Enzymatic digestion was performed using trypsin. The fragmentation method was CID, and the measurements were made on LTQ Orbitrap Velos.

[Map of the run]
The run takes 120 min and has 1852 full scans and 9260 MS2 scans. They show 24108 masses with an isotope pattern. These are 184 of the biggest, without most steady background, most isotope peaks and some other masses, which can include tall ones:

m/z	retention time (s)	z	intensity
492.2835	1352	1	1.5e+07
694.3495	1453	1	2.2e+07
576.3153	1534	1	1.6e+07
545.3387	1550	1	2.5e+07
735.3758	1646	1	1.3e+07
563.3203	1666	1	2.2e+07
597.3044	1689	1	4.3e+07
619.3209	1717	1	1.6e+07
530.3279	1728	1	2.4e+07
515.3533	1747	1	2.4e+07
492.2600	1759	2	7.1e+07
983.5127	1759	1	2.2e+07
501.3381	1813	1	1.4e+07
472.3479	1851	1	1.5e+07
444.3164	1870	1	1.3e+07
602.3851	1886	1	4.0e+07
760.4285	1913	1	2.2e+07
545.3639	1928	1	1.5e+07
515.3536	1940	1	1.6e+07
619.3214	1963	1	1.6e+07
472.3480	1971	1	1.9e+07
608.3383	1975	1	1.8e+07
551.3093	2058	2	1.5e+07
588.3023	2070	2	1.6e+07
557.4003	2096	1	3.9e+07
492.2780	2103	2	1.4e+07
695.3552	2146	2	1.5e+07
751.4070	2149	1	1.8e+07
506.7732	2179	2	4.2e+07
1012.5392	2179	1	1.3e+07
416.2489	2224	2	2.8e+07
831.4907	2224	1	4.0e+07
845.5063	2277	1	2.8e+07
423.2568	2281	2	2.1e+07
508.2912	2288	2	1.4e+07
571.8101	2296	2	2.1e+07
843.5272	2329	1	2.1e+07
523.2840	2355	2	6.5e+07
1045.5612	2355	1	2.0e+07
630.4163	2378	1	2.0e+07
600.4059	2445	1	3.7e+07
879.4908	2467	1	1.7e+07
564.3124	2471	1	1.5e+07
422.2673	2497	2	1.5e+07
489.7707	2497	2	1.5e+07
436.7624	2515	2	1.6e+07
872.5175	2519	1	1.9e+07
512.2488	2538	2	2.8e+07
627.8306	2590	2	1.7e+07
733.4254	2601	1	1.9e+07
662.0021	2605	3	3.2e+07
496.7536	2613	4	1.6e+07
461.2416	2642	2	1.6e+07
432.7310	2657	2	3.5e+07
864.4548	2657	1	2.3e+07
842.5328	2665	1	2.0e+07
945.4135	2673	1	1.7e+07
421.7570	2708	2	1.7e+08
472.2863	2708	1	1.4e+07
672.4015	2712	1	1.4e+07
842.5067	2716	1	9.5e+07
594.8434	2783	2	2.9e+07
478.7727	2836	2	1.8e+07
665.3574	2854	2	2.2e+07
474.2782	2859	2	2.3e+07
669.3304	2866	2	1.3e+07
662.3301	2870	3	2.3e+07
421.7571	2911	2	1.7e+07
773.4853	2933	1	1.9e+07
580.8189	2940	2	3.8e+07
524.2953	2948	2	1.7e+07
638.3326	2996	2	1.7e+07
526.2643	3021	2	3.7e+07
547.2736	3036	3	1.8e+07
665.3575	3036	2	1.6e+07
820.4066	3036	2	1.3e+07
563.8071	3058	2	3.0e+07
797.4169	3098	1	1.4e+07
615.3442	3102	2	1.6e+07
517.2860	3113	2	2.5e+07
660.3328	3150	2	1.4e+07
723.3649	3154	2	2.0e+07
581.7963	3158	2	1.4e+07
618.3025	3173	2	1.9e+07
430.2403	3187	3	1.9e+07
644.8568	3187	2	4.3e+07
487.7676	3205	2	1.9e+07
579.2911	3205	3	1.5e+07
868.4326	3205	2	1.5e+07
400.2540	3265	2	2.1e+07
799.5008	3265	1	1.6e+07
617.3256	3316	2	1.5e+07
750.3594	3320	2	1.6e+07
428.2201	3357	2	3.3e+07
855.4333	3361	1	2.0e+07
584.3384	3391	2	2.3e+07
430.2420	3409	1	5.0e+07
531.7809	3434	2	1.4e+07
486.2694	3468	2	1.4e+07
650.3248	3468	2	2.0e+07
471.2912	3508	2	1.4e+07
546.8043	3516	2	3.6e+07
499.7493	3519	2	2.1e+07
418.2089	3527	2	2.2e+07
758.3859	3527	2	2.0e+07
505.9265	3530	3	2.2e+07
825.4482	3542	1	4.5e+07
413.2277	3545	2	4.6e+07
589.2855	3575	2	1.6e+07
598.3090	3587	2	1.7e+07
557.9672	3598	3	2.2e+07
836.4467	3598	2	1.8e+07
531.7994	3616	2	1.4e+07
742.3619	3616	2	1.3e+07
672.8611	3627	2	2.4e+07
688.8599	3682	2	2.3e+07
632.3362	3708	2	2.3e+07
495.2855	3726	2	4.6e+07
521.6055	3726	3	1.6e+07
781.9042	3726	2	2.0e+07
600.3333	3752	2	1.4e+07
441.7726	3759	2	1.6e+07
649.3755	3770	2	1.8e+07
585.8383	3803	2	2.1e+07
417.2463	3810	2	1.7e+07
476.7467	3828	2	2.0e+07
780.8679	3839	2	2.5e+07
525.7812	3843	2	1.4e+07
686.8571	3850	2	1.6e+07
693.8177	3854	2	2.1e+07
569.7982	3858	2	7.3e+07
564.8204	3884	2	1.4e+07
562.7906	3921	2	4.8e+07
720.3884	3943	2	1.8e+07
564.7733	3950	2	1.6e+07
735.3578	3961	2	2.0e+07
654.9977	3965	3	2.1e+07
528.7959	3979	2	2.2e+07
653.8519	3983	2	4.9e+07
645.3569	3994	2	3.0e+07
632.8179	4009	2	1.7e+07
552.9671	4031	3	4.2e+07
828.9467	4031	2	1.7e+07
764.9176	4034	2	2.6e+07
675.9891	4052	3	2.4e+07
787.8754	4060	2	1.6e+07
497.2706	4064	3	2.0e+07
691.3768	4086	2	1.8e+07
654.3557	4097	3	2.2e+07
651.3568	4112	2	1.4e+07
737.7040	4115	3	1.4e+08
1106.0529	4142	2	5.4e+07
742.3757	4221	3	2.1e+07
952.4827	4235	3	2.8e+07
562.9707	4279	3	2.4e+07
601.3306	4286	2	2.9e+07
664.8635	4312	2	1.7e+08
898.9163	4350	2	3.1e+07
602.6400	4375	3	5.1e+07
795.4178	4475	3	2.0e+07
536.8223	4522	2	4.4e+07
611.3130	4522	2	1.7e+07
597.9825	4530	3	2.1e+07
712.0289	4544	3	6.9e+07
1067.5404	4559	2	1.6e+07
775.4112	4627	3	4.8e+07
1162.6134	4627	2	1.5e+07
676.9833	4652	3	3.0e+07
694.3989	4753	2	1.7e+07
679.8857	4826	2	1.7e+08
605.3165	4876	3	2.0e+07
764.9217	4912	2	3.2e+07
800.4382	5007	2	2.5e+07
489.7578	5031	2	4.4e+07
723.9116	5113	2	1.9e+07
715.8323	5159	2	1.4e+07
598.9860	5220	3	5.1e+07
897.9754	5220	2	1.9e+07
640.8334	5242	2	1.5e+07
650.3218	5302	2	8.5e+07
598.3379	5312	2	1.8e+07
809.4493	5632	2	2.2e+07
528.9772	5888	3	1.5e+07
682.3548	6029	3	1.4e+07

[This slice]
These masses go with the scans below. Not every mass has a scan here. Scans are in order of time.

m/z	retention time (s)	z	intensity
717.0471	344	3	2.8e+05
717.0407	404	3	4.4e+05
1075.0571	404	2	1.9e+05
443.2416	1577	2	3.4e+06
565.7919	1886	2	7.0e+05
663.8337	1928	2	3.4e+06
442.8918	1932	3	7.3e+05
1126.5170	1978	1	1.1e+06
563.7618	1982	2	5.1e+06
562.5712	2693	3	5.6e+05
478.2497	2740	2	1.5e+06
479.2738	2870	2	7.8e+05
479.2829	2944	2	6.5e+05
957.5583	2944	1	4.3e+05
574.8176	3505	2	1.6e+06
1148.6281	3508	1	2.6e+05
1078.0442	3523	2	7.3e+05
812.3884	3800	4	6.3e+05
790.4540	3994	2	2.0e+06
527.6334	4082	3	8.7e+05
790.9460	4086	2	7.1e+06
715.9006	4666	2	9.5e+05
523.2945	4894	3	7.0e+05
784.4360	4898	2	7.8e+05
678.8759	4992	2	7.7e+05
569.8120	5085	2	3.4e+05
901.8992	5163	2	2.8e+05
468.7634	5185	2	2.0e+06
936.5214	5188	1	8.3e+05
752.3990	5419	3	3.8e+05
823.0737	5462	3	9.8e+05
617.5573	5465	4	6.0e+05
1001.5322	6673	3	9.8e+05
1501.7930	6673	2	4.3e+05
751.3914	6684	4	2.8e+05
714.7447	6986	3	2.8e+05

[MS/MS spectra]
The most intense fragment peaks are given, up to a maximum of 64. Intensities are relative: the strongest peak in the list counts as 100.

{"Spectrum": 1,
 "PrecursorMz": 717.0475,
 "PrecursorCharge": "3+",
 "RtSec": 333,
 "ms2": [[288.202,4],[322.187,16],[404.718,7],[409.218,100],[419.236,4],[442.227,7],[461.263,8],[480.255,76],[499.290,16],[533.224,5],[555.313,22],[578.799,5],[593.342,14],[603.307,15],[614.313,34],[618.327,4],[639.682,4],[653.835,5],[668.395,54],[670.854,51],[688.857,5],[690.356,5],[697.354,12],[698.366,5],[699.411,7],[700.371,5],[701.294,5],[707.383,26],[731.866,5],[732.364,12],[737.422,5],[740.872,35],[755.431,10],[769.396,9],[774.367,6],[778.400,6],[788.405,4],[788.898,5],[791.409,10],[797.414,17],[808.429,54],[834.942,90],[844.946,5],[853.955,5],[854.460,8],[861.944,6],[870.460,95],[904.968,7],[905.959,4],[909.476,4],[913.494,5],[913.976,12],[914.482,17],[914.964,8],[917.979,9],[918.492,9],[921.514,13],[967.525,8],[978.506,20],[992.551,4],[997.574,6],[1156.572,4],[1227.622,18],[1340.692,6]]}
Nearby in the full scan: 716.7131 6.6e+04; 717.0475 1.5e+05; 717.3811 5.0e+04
Interpretation: VDVGALISSADQAITNLASFR picked at isotope +1
Conf.: 99%
Assigned peaks: y2 322.187; y7 2+ 404.718; y3 409.218; b5 442.227; y8 2+ 461.263; y4 480.255; b6 555.313; y5 593.342; y11 2+ 618.327; y12 2+ 653.835; b7 668.395; y6-NH3 690.356; y13 2+ 697.354; y6 707.383; y14-H2O 2+ 731.866; y14-NH3 2+ 732.364; b8-H2O 737.422; y14 2+ 740.872; b8 755.431; y15-H2O 2+ 788.405; y15-NH3 2+ 788.898; y7-NH3 791.409; y15 2+ 797.414; y7 808.429; y16-H2O 2+ 844.946; y16 2+ 853.955; y16 2+ isotope 854.460; y18-NH3 2+ 909.476; b10 913.494; y18 2+ 917.979; y8 921.514; y19 2+ 967.525; y9 992.551; b12 1156.572; b13 1227.622; b14 1340.692

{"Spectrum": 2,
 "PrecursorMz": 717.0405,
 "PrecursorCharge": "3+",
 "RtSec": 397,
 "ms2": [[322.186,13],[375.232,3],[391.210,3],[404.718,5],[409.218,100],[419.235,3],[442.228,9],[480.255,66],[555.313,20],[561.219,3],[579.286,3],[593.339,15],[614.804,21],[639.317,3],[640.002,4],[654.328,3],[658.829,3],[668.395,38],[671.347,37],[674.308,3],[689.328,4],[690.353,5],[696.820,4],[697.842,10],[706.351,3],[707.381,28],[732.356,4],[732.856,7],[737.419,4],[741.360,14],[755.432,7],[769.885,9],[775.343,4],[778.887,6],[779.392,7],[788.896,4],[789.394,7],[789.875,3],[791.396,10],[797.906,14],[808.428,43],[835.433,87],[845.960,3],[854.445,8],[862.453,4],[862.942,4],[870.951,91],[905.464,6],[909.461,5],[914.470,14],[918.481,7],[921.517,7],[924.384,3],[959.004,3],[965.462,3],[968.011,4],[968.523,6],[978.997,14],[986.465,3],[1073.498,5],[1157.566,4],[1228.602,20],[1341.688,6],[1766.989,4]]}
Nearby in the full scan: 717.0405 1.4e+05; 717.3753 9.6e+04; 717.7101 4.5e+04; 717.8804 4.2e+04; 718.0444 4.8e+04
Interpretation: VDVGALISSADQ(deam)AITNLASFR
Conf.: 90%
Assigned peaks: y2 322.186; y3-H2O 391.210; y7 2+ 404.718; y3 409.218; b5 442.228; y4 480.255; b6 555.313; y5 593.339; y12 2+ 654.328; b7 668.395; y13-NH3 2+ 689.328; y6-NH3 690.353; y13 2+ 697.842; y6 707.381; y14-H2O 2+ 732.356; y14-NH3 2+ 732.856; b8-H2O 737.419; y14 2+ 741.360; b8 755.432; y15-H2O 2+ 788.896; y15-NH3 2+ 789.394; y7-NH3 791.396; y15 2+ 797.906; y7 808.428; y16 2+ 854.445; y18 2+ 918.481; y8 921.517; y19-H2O 2+ 959.004; y19 2+ 968.011; b12 1157.566; b13 1228.602; b14 1341.688

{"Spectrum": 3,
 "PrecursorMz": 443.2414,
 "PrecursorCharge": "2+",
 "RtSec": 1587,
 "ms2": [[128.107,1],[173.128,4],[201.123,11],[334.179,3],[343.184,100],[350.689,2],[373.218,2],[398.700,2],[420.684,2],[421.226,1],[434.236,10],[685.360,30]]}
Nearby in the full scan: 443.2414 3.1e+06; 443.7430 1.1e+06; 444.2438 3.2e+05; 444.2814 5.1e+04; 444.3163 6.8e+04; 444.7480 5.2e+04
Interpretation: VTPTNPTR
Conf.: 55%
Assigned peaks: a2 173.128; b2 201.123; y6-H2O 2+ 334.179; y6 2+ 343.184; y3 373.218; p-H2O 2+ 434.236; y6 685.360

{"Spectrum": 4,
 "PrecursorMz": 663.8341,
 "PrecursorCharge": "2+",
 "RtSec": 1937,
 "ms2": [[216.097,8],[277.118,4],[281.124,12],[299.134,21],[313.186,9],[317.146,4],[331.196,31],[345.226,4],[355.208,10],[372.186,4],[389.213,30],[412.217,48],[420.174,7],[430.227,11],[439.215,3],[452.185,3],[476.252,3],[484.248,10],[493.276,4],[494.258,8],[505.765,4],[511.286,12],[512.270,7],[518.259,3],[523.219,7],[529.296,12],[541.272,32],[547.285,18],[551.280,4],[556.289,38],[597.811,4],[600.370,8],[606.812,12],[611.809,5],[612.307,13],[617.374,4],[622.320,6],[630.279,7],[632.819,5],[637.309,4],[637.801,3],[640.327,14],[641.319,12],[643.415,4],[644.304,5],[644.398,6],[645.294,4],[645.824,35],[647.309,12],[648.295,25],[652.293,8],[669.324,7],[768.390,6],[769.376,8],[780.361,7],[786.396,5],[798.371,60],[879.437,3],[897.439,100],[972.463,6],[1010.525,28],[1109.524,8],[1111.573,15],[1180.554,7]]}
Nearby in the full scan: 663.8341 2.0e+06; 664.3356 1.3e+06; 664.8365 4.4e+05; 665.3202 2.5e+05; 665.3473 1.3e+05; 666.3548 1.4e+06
Interpretation: NTTIVEGAGEHAK
Conf.: 99%
Assigned peaks: b2 216.097; b3-H2O 299.134; b3 317.146; y3 355.208; b4-H2O 412.217; b4 430.227; y4 484.248; y10 2+ 505.765; b5-H2O 511.286; b5-NH3 512.270; b5 529.296; y5 541.272; y11-H2O 2+ 547.285; y11 2+ 556.289; y12-H2O 2+ 597.811; y12 2+ 606.812; y6 612.307; b6-H2O 640.327; b6-NH3 641.319; y7 669.324; b8-H2O 768.390; b8-NH3 769.376; y8-H2O 780.361; b8 786.396; y8 798.371; y9-H2O 879.437; y9 897.439; b10 972.463; y10 1010.525; b11 1109.524; y11 1111.573; b12 1180.554

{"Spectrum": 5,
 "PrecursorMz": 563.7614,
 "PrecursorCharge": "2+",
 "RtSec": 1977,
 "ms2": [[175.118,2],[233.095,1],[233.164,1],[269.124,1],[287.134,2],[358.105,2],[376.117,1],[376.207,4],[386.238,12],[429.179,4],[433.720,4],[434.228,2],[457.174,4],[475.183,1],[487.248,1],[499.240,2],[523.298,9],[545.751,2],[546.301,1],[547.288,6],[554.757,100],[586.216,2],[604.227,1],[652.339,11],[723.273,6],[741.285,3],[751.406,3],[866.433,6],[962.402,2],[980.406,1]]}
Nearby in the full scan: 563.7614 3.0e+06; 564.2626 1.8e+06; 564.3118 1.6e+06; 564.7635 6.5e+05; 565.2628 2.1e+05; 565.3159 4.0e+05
Interpretation: EMDVEHPAAK
Conf.: 99%
Assigned peaks: a2 233.095; b3-H2O 358.105; b3 376.117; y7 2+ 376.207; y4 386.238; y8 2+ 433.720; b4-H2O 457.174; b4 475.183; y9 2+ 499.240; y5 523.298; p-H2O 2+ 554.757; b5-H2O 586.216; b5 604.227; y6 652.339; b6-H2O 723.273; b6 741.285; y7 751.406; y8 866.433; b9-H2O 962.402; b9 980.406

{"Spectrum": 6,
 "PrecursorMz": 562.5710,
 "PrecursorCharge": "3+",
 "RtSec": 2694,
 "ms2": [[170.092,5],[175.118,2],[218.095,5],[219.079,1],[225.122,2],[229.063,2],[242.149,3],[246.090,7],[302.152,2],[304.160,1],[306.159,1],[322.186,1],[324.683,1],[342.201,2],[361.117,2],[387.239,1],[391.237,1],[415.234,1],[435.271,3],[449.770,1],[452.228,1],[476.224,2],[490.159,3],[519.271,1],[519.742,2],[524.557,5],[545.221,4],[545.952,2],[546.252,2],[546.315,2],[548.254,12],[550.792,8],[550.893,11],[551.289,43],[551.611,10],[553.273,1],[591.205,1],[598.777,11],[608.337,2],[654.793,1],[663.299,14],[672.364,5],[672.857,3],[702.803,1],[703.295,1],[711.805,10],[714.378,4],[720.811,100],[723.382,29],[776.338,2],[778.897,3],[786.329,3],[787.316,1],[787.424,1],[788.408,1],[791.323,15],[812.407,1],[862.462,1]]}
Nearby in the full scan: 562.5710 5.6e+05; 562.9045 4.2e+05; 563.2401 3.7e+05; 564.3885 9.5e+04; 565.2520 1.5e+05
Interpretation: NMDETGSGMDMSVRR
Conf.: 99%
Assigned peaks: y1 175.118; a2 218.095; internal-MS 219.079; b2-NH3 229.063; b2 246.090; y5 2+ 324.683; b3 361.117; y8 2+ 476.224; b4 490.159; y9 2+ 519.742; y14 3+ 524.557; y10 2+ 548.254; b5 591.205; y11 2+ 598.777; y12 2+ 663.299; y13-H2O 2+ 711.805; y13 2+ 720.811; y14 2+ 786.329

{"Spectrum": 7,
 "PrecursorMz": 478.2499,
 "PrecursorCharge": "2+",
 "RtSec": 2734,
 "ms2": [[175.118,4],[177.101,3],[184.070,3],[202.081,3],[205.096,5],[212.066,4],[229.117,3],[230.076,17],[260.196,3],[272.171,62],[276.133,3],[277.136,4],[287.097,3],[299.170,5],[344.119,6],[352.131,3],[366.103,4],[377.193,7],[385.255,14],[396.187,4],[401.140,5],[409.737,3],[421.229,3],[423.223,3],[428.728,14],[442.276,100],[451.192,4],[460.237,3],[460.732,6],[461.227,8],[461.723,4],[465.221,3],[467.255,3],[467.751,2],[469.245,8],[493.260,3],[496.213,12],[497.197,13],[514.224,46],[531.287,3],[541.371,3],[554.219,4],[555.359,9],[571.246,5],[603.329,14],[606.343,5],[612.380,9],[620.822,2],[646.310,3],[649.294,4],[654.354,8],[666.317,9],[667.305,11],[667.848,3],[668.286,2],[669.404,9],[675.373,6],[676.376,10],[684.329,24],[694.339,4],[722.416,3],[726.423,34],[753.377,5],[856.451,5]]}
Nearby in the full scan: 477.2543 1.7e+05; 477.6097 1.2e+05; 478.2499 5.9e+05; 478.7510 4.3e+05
Interpretation: NN(deam)GGGIGLPR
Conf.: 90%
Alternatives: N(deam)NGGGIGLPR - 5%
Assigned peaks for the first candidate: y1 175.118; a2 202.081; b2-H2O 212.066; b2 230.076; y2 272.171; b3 287.097; b4 344.119; y3 385.255; b5 401.140; y9 2+ 421.229; y4 442.276; p-H2O 2+ 469.245; b6-H2O 496.213; b6-NH3 497.197; b6 514.224; b7-NH3 554.219; y5 555.359; b7 571.246; y6 612.380; b8-H2O 666.317; b8-NH3 667.305; y7 669.404; b8 684.329; y8 726.423

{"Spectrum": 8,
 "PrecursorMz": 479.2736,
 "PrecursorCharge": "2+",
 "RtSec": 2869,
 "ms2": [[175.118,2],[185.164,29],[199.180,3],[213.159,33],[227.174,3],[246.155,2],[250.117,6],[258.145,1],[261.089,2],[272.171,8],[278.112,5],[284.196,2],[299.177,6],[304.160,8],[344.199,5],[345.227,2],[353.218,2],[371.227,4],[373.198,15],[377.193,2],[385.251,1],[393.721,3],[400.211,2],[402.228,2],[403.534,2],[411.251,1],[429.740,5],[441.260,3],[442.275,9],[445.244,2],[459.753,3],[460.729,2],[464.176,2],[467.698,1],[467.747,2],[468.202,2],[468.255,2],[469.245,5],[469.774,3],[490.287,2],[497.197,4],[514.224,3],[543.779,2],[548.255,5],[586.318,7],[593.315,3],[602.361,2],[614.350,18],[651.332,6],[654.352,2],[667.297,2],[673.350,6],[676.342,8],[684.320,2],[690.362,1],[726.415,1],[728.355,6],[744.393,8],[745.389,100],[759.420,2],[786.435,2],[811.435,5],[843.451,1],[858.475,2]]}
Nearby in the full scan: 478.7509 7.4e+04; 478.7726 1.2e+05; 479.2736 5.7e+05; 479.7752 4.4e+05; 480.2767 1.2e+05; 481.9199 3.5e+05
Interpretation: VLMEPIQK
Conf.: 50%
Assigned peaks: a2 185.164; b2 213.159; y2-NH3 258.145; internal-ME 261.089; b3 344.199; y3-NH3 371.227; y6 2+ 373.198; y7 2+ 429.740; y5 614.350; y6 745.389; b7 811.435; y7 858.475

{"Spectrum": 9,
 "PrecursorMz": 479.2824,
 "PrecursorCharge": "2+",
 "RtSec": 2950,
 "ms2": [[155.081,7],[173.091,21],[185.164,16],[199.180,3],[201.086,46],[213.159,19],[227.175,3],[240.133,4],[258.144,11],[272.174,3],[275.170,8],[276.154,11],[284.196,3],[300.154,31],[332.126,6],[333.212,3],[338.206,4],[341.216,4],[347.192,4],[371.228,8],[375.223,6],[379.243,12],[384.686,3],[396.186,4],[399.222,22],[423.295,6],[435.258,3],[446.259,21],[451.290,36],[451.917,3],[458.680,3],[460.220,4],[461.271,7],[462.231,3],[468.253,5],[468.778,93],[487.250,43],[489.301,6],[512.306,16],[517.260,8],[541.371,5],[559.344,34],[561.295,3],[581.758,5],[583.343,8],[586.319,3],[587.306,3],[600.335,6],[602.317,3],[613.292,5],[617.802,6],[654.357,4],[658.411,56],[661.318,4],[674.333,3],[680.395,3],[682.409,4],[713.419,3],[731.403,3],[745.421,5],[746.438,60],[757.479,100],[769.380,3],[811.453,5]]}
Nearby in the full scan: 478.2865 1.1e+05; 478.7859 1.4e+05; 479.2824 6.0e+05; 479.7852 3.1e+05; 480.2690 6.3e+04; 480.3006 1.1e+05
Interpretation: AEVVLAVEK
Conf.: 99%
Assigned peaks: a2 173.091; internal-VL-CO 185.164; b2 201.086; internal-VL 213.159; y2-H2O 258.144; y2 276.154; internal-VLA 284.196; b3 300.154; a4 371.228; y3 375.223; y7 2+ 379.243; b4 399.222; y4 446.259; b5 512.306; y5 559.344; b6 583.343; y6 658.411; b7 682.409; y7 757.479; b8 811.453

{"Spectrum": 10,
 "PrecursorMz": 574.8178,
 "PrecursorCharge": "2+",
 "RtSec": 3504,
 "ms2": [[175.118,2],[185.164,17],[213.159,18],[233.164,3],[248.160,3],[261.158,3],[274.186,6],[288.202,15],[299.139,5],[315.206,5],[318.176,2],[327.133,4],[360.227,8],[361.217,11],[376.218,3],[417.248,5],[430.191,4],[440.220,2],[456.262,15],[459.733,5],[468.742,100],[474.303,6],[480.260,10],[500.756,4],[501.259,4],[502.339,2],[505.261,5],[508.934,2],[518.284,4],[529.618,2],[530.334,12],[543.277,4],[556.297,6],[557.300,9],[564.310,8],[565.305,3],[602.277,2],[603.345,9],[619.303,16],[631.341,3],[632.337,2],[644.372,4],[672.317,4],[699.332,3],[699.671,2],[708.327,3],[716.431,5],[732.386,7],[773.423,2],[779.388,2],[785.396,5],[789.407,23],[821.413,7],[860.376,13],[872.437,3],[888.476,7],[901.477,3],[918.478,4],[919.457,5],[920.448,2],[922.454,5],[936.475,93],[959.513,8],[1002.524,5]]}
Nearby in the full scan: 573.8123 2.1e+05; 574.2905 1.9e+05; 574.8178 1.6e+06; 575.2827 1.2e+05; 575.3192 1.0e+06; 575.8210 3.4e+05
Interpretation: IVFGLNEQTK
Conf.: 99%
Assigned peaks: a2 185.164; b2 213.159; y2 248.160; b3 360.227; y3 376.218; b4 417.248; y8-H2O 2+ 459.733; y8 2+ 468.742; a5 502.339; y4 505.261; b5 530.334; y5-NH3 602.277; y5 619.303; b6 644.372; y6 732.386; b7 773.423; y7 789.407; b8 901.477; y8-NH3 919.457; y8 936.475; b9 1002.524

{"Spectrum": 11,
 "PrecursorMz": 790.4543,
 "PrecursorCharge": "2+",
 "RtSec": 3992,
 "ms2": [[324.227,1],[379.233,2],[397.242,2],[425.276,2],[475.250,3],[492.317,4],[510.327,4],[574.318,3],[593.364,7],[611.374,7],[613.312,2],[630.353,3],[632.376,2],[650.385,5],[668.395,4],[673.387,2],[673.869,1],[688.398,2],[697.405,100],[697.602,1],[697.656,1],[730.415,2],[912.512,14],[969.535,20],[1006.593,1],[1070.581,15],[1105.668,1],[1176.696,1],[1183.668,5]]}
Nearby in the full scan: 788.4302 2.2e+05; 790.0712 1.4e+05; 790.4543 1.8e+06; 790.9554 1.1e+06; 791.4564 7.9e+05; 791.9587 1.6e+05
Interpretation: SVPIITGPAAVVAEQK
Conf.: 99%
Assigned peaks: internal-PII 324.227; b4-H2O 379.233; b4 397.242; internal-PIIT 425.276; y4 475.250; b5-H2O 492.317; b5 510.327; y5 574.318; b6-H2O 593.364; b6 611.374; b7-H2O 650.385; b7 668.395; y6 673.387; y14-H2O 2+ 688.398; y14 2+ 697.405; y9 912.512; y10 969.535; b11 1006.593; y11 1070.581; b12 1105.668; b13 1176.696; y12 1183.668

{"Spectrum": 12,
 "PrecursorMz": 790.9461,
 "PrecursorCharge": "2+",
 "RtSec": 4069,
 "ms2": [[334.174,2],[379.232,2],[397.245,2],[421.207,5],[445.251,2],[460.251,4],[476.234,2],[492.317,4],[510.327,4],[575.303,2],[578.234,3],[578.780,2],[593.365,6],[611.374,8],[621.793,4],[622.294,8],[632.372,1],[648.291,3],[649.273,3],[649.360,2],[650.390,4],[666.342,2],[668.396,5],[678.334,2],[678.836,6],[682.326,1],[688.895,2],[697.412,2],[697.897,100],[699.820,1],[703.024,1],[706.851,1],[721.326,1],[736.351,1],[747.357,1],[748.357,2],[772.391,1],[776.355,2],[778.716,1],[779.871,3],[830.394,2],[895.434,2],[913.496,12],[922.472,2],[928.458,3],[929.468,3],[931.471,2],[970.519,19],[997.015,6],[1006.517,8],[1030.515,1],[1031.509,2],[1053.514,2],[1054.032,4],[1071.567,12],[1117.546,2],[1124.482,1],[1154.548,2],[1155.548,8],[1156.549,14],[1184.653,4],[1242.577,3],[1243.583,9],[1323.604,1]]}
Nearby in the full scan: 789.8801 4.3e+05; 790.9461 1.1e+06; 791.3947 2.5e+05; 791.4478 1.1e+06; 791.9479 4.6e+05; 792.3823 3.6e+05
Relative to scan 11, this peptide measures about 0.98 Da heavier. Shared peaks include that scan's b4, b5, b6 and b7. Moved by the same mass: scan 11's y4 to 476.234, y5 to 575.303, y9 to 913.496, y10 to 970.519, y11 to 1071.567.
Interpretation: SVPIITGPAAVVAEQ(deam)K
Conf.: 95%
Assigned peaks: b4-H2O 379.232; b4 397.245; y4 476.234; b5-H2O 492.317; b5 510.327; y5 575.303; b6-H2O 593.365; b6 611.374; b7-H2O 650.390; b7 668.396; y14-H2O 2+ 688.895; y14 2+ 697.897; y9 913.496; y10 970.519; y11 1071.567; y12 1184.653

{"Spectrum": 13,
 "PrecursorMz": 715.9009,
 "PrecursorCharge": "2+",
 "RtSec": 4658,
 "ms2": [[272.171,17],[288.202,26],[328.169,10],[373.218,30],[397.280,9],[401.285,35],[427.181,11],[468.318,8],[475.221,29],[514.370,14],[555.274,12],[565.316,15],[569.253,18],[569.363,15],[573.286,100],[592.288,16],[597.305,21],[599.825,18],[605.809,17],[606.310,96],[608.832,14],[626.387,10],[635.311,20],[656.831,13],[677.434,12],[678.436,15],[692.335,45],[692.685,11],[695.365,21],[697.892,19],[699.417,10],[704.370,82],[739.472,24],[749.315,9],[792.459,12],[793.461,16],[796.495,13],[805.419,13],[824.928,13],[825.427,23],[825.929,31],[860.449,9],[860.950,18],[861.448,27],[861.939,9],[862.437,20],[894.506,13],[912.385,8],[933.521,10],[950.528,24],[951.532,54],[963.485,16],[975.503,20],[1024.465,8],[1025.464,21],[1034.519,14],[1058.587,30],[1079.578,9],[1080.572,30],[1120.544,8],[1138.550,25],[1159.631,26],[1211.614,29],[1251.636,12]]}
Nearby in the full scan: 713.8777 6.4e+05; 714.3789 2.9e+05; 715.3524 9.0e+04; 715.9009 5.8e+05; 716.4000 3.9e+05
Interpretation: AVLIATGIGDFTPR
Conf.: 99%
Assigned peaks: y2 272.171; y3 373.218; b4 397.280; b5 468.318; b6 569.363; b7 626.387; y5 635.311; y6 692.335; b8 739.472; b9 796.495; y7 805.419; y8 862.437; y9 963.485; y10 1034.519; b11 1058.587; b12 1159.631

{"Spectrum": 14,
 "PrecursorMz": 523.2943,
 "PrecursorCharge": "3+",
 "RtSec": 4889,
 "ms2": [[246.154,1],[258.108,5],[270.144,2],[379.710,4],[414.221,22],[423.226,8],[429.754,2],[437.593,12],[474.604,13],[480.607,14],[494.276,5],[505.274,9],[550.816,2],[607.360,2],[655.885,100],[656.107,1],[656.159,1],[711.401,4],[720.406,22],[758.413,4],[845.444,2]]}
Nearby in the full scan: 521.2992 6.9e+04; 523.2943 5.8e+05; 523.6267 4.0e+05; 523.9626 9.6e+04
Interpretation: GAEPLLEIIKEEAR
Conf.: 99%
Assigned peaks: y2 246.154; b3 258.108; y7 2+ 429.754; y11 3+ 437.593; y12 3+ 480.607; y8 2+ 494.276; y9 2+ 550.816; y10 2+ 607.360; y11 2+ 655.885; y12-H2O 2+ 711.401; y12 2+ 720.406

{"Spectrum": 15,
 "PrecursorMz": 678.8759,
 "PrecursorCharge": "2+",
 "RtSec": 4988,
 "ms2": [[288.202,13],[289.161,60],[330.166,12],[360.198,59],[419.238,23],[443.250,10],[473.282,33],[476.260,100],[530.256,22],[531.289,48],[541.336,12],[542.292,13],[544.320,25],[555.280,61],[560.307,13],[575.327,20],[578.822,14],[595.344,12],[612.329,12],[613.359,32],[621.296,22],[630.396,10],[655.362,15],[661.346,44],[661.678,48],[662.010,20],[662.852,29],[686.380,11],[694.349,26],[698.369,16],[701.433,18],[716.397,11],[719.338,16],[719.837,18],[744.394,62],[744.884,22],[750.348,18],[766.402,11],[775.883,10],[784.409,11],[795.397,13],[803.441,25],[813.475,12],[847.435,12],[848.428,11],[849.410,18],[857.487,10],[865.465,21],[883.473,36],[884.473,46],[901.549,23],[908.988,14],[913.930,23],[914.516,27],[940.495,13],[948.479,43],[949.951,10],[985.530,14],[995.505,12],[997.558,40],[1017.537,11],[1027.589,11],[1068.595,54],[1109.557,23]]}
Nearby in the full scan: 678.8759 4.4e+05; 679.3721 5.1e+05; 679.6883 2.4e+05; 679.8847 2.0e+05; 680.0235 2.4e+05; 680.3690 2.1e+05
Interpretation: SLELGIAQ(deam)AIAGGR
Conf.: 95%
Assigned peaks: y3 289.161; b3 330.166; y4 360.198; b4 443.250; y5 473.282; y6 544.320; y12 2+ 578.822; b6-H2O 595.344; b6 613.359; y8 744.394; y9 857.487; b9 884.473; y10 914.516; b10 997.558; y11 1027.589; b11 1068.595

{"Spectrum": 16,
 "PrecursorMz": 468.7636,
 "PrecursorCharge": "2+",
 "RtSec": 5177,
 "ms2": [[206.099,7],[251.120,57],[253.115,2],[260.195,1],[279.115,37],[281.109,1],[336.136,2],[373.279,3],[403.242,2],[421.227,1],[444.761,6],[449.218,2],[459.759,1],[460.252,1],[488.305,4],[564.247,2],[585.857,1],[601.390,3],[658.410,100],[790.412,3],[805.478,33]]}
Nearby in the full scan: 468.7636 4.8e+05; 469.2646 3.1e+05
Interpretation: MFGLDILK
Conf.: 99%
Assigned peaks: a2 251.120; y2 260.195; b2 279.115; b3 336.136; y3 373.279; y7 2+ 403.242; a4 421.227; b4 449.218; p-H2O 2+ 459.759; p-NH3 2+ 460.252; y4 488.305; b5 564.247; y5 601.390; y6 658.410; b7 790.412; y7 805.478

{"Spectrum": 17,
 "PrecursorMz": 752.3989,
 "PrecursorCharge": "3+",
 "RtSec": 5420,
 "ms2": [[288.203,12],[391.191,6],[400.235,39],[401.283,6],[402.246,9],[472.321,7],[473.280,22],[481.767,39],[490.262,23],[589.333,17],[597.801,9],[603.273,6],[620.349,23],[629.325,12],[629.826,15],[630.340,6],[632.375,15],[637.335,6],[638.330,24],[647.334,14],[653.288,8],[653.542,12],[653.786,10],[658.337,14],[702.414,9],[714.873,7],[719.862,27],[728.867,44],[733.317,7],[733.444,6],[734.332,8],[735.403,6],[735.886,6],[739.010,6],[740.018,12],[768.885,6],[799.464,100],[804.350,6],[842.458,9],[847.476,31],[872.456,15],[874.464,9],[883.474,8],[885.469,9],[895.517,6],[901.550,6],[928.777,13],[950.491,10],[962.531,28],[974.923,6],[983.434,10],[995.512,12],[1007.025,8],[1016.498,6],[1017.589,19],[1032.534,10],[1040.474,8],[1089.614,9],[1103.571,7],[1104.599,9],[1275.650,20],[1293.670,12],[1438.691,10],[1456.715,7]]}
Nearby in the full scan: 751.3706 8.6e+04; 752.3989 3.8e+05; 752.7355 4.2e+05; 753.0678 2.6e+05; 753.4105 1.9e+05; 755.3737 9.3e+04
Interpretation: ELLSEGLDHLSVYPLVVESR
Conf.: 99%
Assigned peaks: y3 391.191; y7 2+ 400.235; y8 2+ 481.767; y4 490.262; y5 589.333; b11 2+ 597.801; b12-H2O 2+ 638.330; b12 2+ 647.334; y6 702.414; b13-H2O 2+ 719.862; b13 2+ 728.867; y7 799.464; y15 2+ 842.458; b16-H2O 2+ 874.464; b16 2+ 883.474; y17 2+ 950.491; y8 962.531; y18 2+ 1007.025; b12-H2O 1275.650; b12 1293.670; b13 1456.715

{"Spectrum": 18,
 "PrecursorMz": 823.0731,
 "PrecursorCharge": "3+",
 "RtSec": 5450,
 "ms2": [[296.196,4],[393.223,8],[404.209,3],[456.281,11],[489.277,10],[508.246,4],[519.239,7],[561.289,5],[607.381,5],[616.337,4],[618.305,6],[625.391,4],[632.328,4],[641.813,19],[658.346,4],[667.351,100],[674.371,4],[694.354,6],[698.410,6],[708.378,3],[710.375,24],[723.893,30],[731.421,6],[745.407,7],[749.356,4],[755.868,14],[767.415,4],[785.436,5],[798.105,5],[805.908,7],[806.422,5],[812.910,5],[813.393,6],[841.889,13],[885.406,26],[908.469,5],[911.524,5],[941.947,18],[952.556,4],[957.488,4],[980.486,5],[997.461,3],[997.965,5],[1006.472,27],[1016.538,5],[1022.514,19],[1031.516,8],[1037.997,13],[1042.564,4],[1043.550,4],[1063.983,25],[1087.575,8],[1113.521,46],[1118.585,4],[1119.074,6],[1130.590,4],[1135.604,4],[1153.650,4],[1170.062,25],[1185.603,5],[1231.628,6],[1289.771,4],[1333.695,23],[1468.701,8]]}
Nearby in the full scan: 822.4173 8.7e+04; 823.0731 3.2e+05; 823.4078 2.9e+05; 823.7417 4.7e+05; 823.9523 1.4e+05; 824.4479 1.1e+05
Interpretation: KIVDELSGDLDSLTAMRDDFAR
Conf.: 99%
Assigned peaks: y3 393.223; b4 456.281; y4 508.246; y11 2+ 641.813; b6 698.410; y13 2+ 755.868; b7 785.436; y14 2+ 813.393; y15 2+ 841.889; y16 2+ 885.406; y17 2+ 941.947; b9 957.488; b18 2+ 980.486; y18-H2O 2+ 997.461; y18-NH3 2+ 997.965; y18 2+ 1006.472; b19 2+ 1037.997; y19 2+ 1063.983; y20 2+ 1113.521; y21 2+ 1170.062; b11 1185.603

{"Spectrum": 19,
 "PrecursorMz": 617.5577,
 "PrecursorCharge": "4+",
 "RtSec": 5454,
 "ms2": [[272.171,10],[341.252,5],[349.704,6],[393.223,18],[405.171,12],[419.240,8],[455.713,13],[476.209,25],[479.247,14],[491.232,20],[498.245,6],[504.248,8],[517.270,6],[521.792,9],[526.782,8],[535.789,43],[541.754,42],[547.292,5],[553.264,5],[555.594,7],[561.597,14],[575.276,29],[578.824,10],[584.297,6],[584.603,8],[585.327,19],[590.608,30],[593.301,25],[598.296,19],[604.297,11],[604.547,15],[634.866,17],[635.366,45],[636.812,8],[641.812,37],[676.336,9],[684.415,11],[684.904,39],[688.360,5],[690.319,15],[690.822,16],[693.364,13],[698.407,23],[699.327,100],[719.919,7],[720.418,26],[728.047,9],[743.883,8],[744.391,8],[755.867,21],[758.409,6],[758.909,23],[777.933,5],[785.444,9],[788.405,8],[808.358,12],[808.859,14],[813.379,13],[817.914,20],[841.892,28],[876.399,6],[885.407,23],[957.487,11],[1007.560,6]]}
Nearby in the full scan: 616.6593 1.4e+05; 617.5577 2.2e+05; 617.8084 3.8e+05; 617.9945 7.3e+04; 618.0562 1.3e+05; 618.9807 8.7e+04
The same neutral mass as scan 18, at another charge and at about the same time. The peaks in common include that scan's b7, b9, y3, y11 2+, y13 2+, y14 2+, y15 2+ and y16 2+.
Interpretation: KIVDELSGDLDSLTAMRDDFAR
Conf.: 99%
Assigned peaks: b3 341.252; b6 2+ 349.704; y3 393.223; y7 2+ 455.713; b9 2+ 479.247; y8 2+ 491.232; y13 3+ 504.248; b10-H2O 2+ 526.782; b10 2+ 535.789; y9 2+ 541.754; y15 3+ 561.597; b11-H2O 2+ 584.297; b5 585.327; y16 3+ 590.608; b11 2+ 593.301; y10 2+ 598.296; b12 2+ 636.812; y11 2+ 641.812; y12-H2O 2+ 690.319; y12-H2O 2+ isotope 690.822; b13 2+ 693.364; b6 698.407; y12 2+ 699.327; b14 2+ 743.883; b14 2+ isotope 744.391; y13 2+ 755.867; b7 785.444; y14 2+ 813.379; y15 2+ 841.892; y16-H2O 2+ 876.399; y16 2+ 885.407; b9 957.487

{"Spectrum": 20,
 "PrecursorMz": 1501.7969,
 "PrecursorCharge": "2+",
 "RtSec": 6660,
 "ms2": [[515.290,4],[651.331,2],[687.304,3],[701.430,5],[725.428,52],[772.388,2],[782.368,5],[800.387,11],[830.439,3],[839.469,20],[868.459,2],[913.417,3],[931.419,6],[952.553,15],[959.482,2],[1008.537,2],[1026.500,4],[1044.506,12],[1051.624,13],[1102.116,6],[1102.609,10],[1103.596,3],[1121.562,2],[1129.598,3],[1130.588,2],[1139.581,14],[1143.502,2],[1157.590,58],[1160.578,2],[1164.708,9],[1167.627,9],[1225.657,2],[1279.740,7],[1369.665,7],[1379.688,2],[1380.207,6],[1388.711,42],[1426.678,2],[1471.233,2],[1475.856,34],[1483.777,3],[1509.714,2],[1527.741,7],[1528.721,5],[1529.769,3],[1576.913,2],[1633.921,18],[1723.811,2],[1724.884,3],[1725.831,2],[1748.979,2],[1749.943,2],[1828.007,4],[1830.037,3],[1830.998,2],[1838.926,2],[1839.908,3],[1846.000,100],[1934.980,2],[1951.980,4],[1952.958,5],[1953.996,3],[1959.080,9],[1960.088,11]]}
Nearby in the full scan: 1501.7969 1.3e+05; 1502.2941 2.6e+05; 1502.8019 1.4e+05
Interpretation: ILPTEDMPFLPDGTPVDIVLNPLGVPSR
Conf.: 99%
Assigned peaks: y5 515.290; b6-H2O 651.331; y7 725.428; a7 772.388; b7-H2O 782.368; b7 800.387; y8 839.469; y9 952.553; b9-H2O 1026.500; b9 1044.506; y10 1051.624; y21 2+ 1102.116; y21 2+ isotope 1102.609; a10 1129.598; b10-H2O 1139.581; b10 1157.590; y11 1164.708; y22 2+ 1167.627; y12 1279.740; b12 1369.665; y26-H2O 2+ 1379.688; y26-NH3 2+ 1380.207; y26 2+ 1388.711; b13 1426.678; y14 1475.856; b14-H2O 1509.714; b14 1527.741; y15 1576.913; y16 1633.921; y18-H2O 1828.007; y18 1846.000; b18 1951.980; y19 1959.080; y19 isotope 1960.088

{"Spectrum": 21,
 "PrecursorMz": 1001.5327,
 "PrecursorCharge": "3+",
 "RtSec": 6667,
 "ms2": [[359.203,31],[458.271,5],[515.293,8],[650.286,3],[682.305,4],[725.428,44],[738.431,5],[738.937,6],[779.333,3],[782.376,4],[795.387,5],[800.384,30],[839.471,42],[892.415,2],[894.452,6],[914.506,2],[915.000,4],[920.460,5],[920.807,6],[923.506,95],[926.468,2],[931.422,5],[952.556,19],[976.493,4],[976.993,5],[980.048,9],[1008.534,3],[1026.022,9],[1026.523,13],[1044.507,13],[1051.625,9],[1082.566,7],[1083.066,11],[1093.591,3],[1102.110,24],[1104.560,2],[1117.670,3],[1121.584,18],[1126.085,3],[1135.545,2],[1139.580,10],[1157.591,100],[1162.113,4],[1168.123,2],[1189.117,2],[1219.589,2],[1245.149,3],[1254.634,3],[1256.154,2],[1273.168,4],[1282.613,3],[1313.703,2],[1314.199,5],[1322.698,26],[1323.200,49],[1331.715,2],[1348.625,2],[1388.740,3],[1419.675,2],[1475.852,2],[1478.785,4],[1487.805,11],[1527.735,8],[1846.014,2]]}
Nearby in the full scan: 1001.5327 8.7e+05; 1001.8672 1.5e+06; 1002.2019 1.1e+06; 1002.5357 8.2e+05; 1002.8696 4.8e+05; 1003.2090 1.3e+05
The same neutral mass as scan 20, in a different charge state and at about the same time. The peaks in common include scan 20's y5, y7, y8, y9, y10, y14, y18 and y21 2+.
Interpretation: ILPTEDMPFLPDGTPVDIVLNPLGVPSR
Conf.: 90%
Assigned peaks: y3 359.203; y4 458.271; y5 515.293; y7 725.428; y14 2+ 738.431; y14 2+ isotope 738.937; b7-H2O 782.376; b7 800.384; y8 839.471; y18-H2O 2+ 914.506; y18-NH3 2+ 915.000; y18 2+ 923.506; y9 952.556; y19 2+ 980.048; b9 1044.507; y10 1051.625; y21-NH3 2+ 1093.591; y21 2+ 1102.110; b10-H2O 1139.580; b10 1157.591; b11 1254.634; y14 1475.852; b14 1527.735; y18 1846.014

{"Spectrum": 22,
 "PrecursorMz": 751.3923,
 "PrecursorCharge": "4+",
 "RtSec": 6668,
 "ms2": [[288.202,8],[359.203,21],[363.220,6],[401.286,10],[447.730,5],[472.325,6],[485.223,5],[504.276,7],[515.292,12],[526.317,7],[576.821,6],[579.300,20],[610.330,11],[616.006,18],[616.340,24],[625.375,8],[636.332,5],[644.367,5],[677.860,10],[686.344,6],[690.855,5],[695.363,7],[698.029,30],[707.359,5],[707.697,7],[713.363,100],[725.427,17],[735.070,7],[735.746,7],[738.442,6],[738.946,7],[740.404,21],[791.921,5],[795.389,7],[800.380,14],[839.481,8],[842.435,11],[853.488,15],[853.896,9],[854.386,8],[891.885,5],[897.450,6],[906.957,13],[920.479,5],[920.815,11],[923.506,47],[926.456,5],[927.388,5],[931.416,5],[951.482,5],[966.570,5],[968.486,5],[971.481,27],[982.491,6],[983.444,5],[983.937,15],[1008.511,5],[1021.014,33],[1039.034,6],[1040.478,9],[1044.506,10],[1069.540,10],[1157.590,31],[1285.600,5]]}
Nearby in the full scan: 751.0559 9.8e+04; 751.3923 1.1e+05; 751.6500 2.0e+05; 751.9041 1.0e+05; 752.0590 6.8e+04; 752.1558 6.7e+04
Same neutral mass as scan 21, at another charge and at about the same time. The peaks in common include scan 21's b9, b10, y3, y5, y7, y8, y14 2+ and y18 2+.
Interpretation: ILPTEDMPFLPDGTPVDIVLNPLGVPSR
Conf.: 90%
Assigned peaks: y3 359.203; y7 2+ 363.220; y5 515.292; y10 2+ 526.317; y7 725.427; y14 2+ 738.442; y14 2+ isotope 738.946; b7 800.380; y8 839.481; b8 897.450; y18 2+ 923.506; b9 1044.506; b10 1157.590

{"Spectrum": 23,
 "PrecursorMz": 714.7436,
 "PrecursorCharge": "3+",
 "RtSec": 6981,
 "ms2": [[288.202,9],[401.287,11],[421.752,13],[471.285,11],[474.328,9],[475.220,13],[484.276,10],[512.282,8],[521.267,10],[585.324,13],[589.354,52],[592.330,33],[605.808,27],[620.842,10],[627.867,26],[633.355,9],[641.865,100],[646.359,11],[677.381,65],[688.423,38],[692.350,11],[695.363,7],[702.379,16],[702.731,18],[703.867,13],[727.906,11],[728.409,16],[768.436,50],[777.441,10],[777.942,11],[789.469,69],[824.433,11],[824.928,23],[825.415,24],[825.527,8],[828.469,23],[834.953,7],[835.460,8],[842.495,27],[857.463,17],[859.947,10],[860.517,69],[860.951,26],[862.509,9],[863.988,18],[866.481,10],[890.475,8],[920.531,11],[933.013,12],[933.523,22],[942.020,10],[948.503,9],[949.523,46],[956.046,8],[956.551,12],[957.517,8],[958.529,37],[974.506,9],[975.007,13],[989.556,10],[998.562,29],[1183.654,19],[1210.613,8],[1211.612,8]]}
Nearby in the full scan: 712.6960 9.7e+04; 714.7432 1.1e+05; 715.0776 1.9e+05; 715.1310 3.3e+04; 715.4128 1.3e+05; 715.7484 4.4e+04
Interpretation: ILAITEAIKDDVATVDTLLK
Conf.: 99%
Assigned peaks: y8-H2O 2+ 421.752; y9-H2O 2+ 471.285; y4 474.328; y5 589.354; b11 2+ 592.330; b12-NH3 2+ 633.355; b12 2+ 641.865; b13 2+ 677.381; y6 688.423; b14 2+ 727.906; b14 2+ isotope 728.409; b15-H2O 2+ 768.436; b15 2+ 777.441; b15 2+ isotope 777.942; y7 789.469; b16 2+ 834.953; b16 2+ isotope 835.460; y8-H2O 842.495; y16-H2O 2+ 857.463; b18-H2O 2+ 933.013; b18 2+ 942.020; y18-H2O 2+ 949.523; y18 2+ 958.529; b19-H2O 2+ 989.556; b19 2+ 998.562; b11 1183.654

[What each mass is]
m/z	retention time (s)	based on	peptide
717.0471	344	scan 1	VDVGALISSADQAITNLASFR picked at isotope +1
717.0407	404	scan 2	VDVGALISSADQ(deam)AITNLASFR
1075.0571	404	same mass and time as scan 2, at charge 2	VDVGALISSADQ(deam)AITNLASFR
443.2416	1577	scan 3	VTPTNPTR (uncertain)
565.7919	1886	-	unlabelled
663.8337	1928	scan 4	NTTIVEGAGEHAK
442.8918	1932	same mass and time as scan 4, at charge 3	NTTIVEGAGEHAK
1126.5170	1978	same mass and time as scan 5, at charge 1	EMDVEHPAAK
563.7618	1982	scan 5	EMDVEHPAAK
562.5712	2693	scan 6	NMDETGSGMDMSVRR
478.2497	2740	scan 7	NN(deam)GGGIGLPR (site uncertain)
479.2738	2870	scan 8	VLMEPIQK (only a guess)
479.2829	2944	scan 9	AEVVLAVEK
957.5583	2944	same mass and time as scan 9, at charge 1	AEVVLAVEK
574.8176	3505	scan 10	IVFGLNEQTK
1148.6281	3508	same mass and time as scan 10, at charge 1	IVFGLNEQTK
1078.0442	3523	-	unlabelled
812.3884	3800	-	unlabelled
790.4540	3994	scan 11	SVPIITGPAAVVAEQK
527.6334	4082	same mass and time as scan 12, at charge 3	SVPIITGPAAVVAEQ(deam)K
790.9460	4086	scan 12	SVPIITGPAAVVAEQ(deam)K
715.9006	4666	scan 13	AVLIATGIGDFTPR
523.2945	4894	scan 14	GAEPLLEIIKEEAR
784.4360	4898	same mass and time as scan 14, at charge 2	GAEPLLEIIKEEAR
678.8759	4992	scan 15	SLELGIAQ(deam)AIAGGR
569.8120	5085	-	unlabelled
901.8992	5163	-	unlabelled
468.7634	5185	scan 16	MFGLDILK
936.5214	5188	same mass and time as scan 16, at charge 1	MFGLDILK
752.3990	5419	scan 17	ELLSEGLDHLSVYPLVVESR
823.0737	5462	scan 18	KIVDELSGDLDSLTAMRDDFAR
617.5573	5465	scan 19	KIVDELSGDLDSLTAMRDDFAR
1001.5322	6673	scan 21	ILPTEDMPFLPDGTPVDIVLNPLGVPSR
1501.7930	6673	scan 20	ILPTEDMPFLPDGTPVDIVLNPLGVPSR
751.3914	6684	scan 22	ILPTEDMPFLPDGTPVDIVLNPLGVPSR
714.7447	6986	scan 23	ILAITEAIKDDVATVDTLLK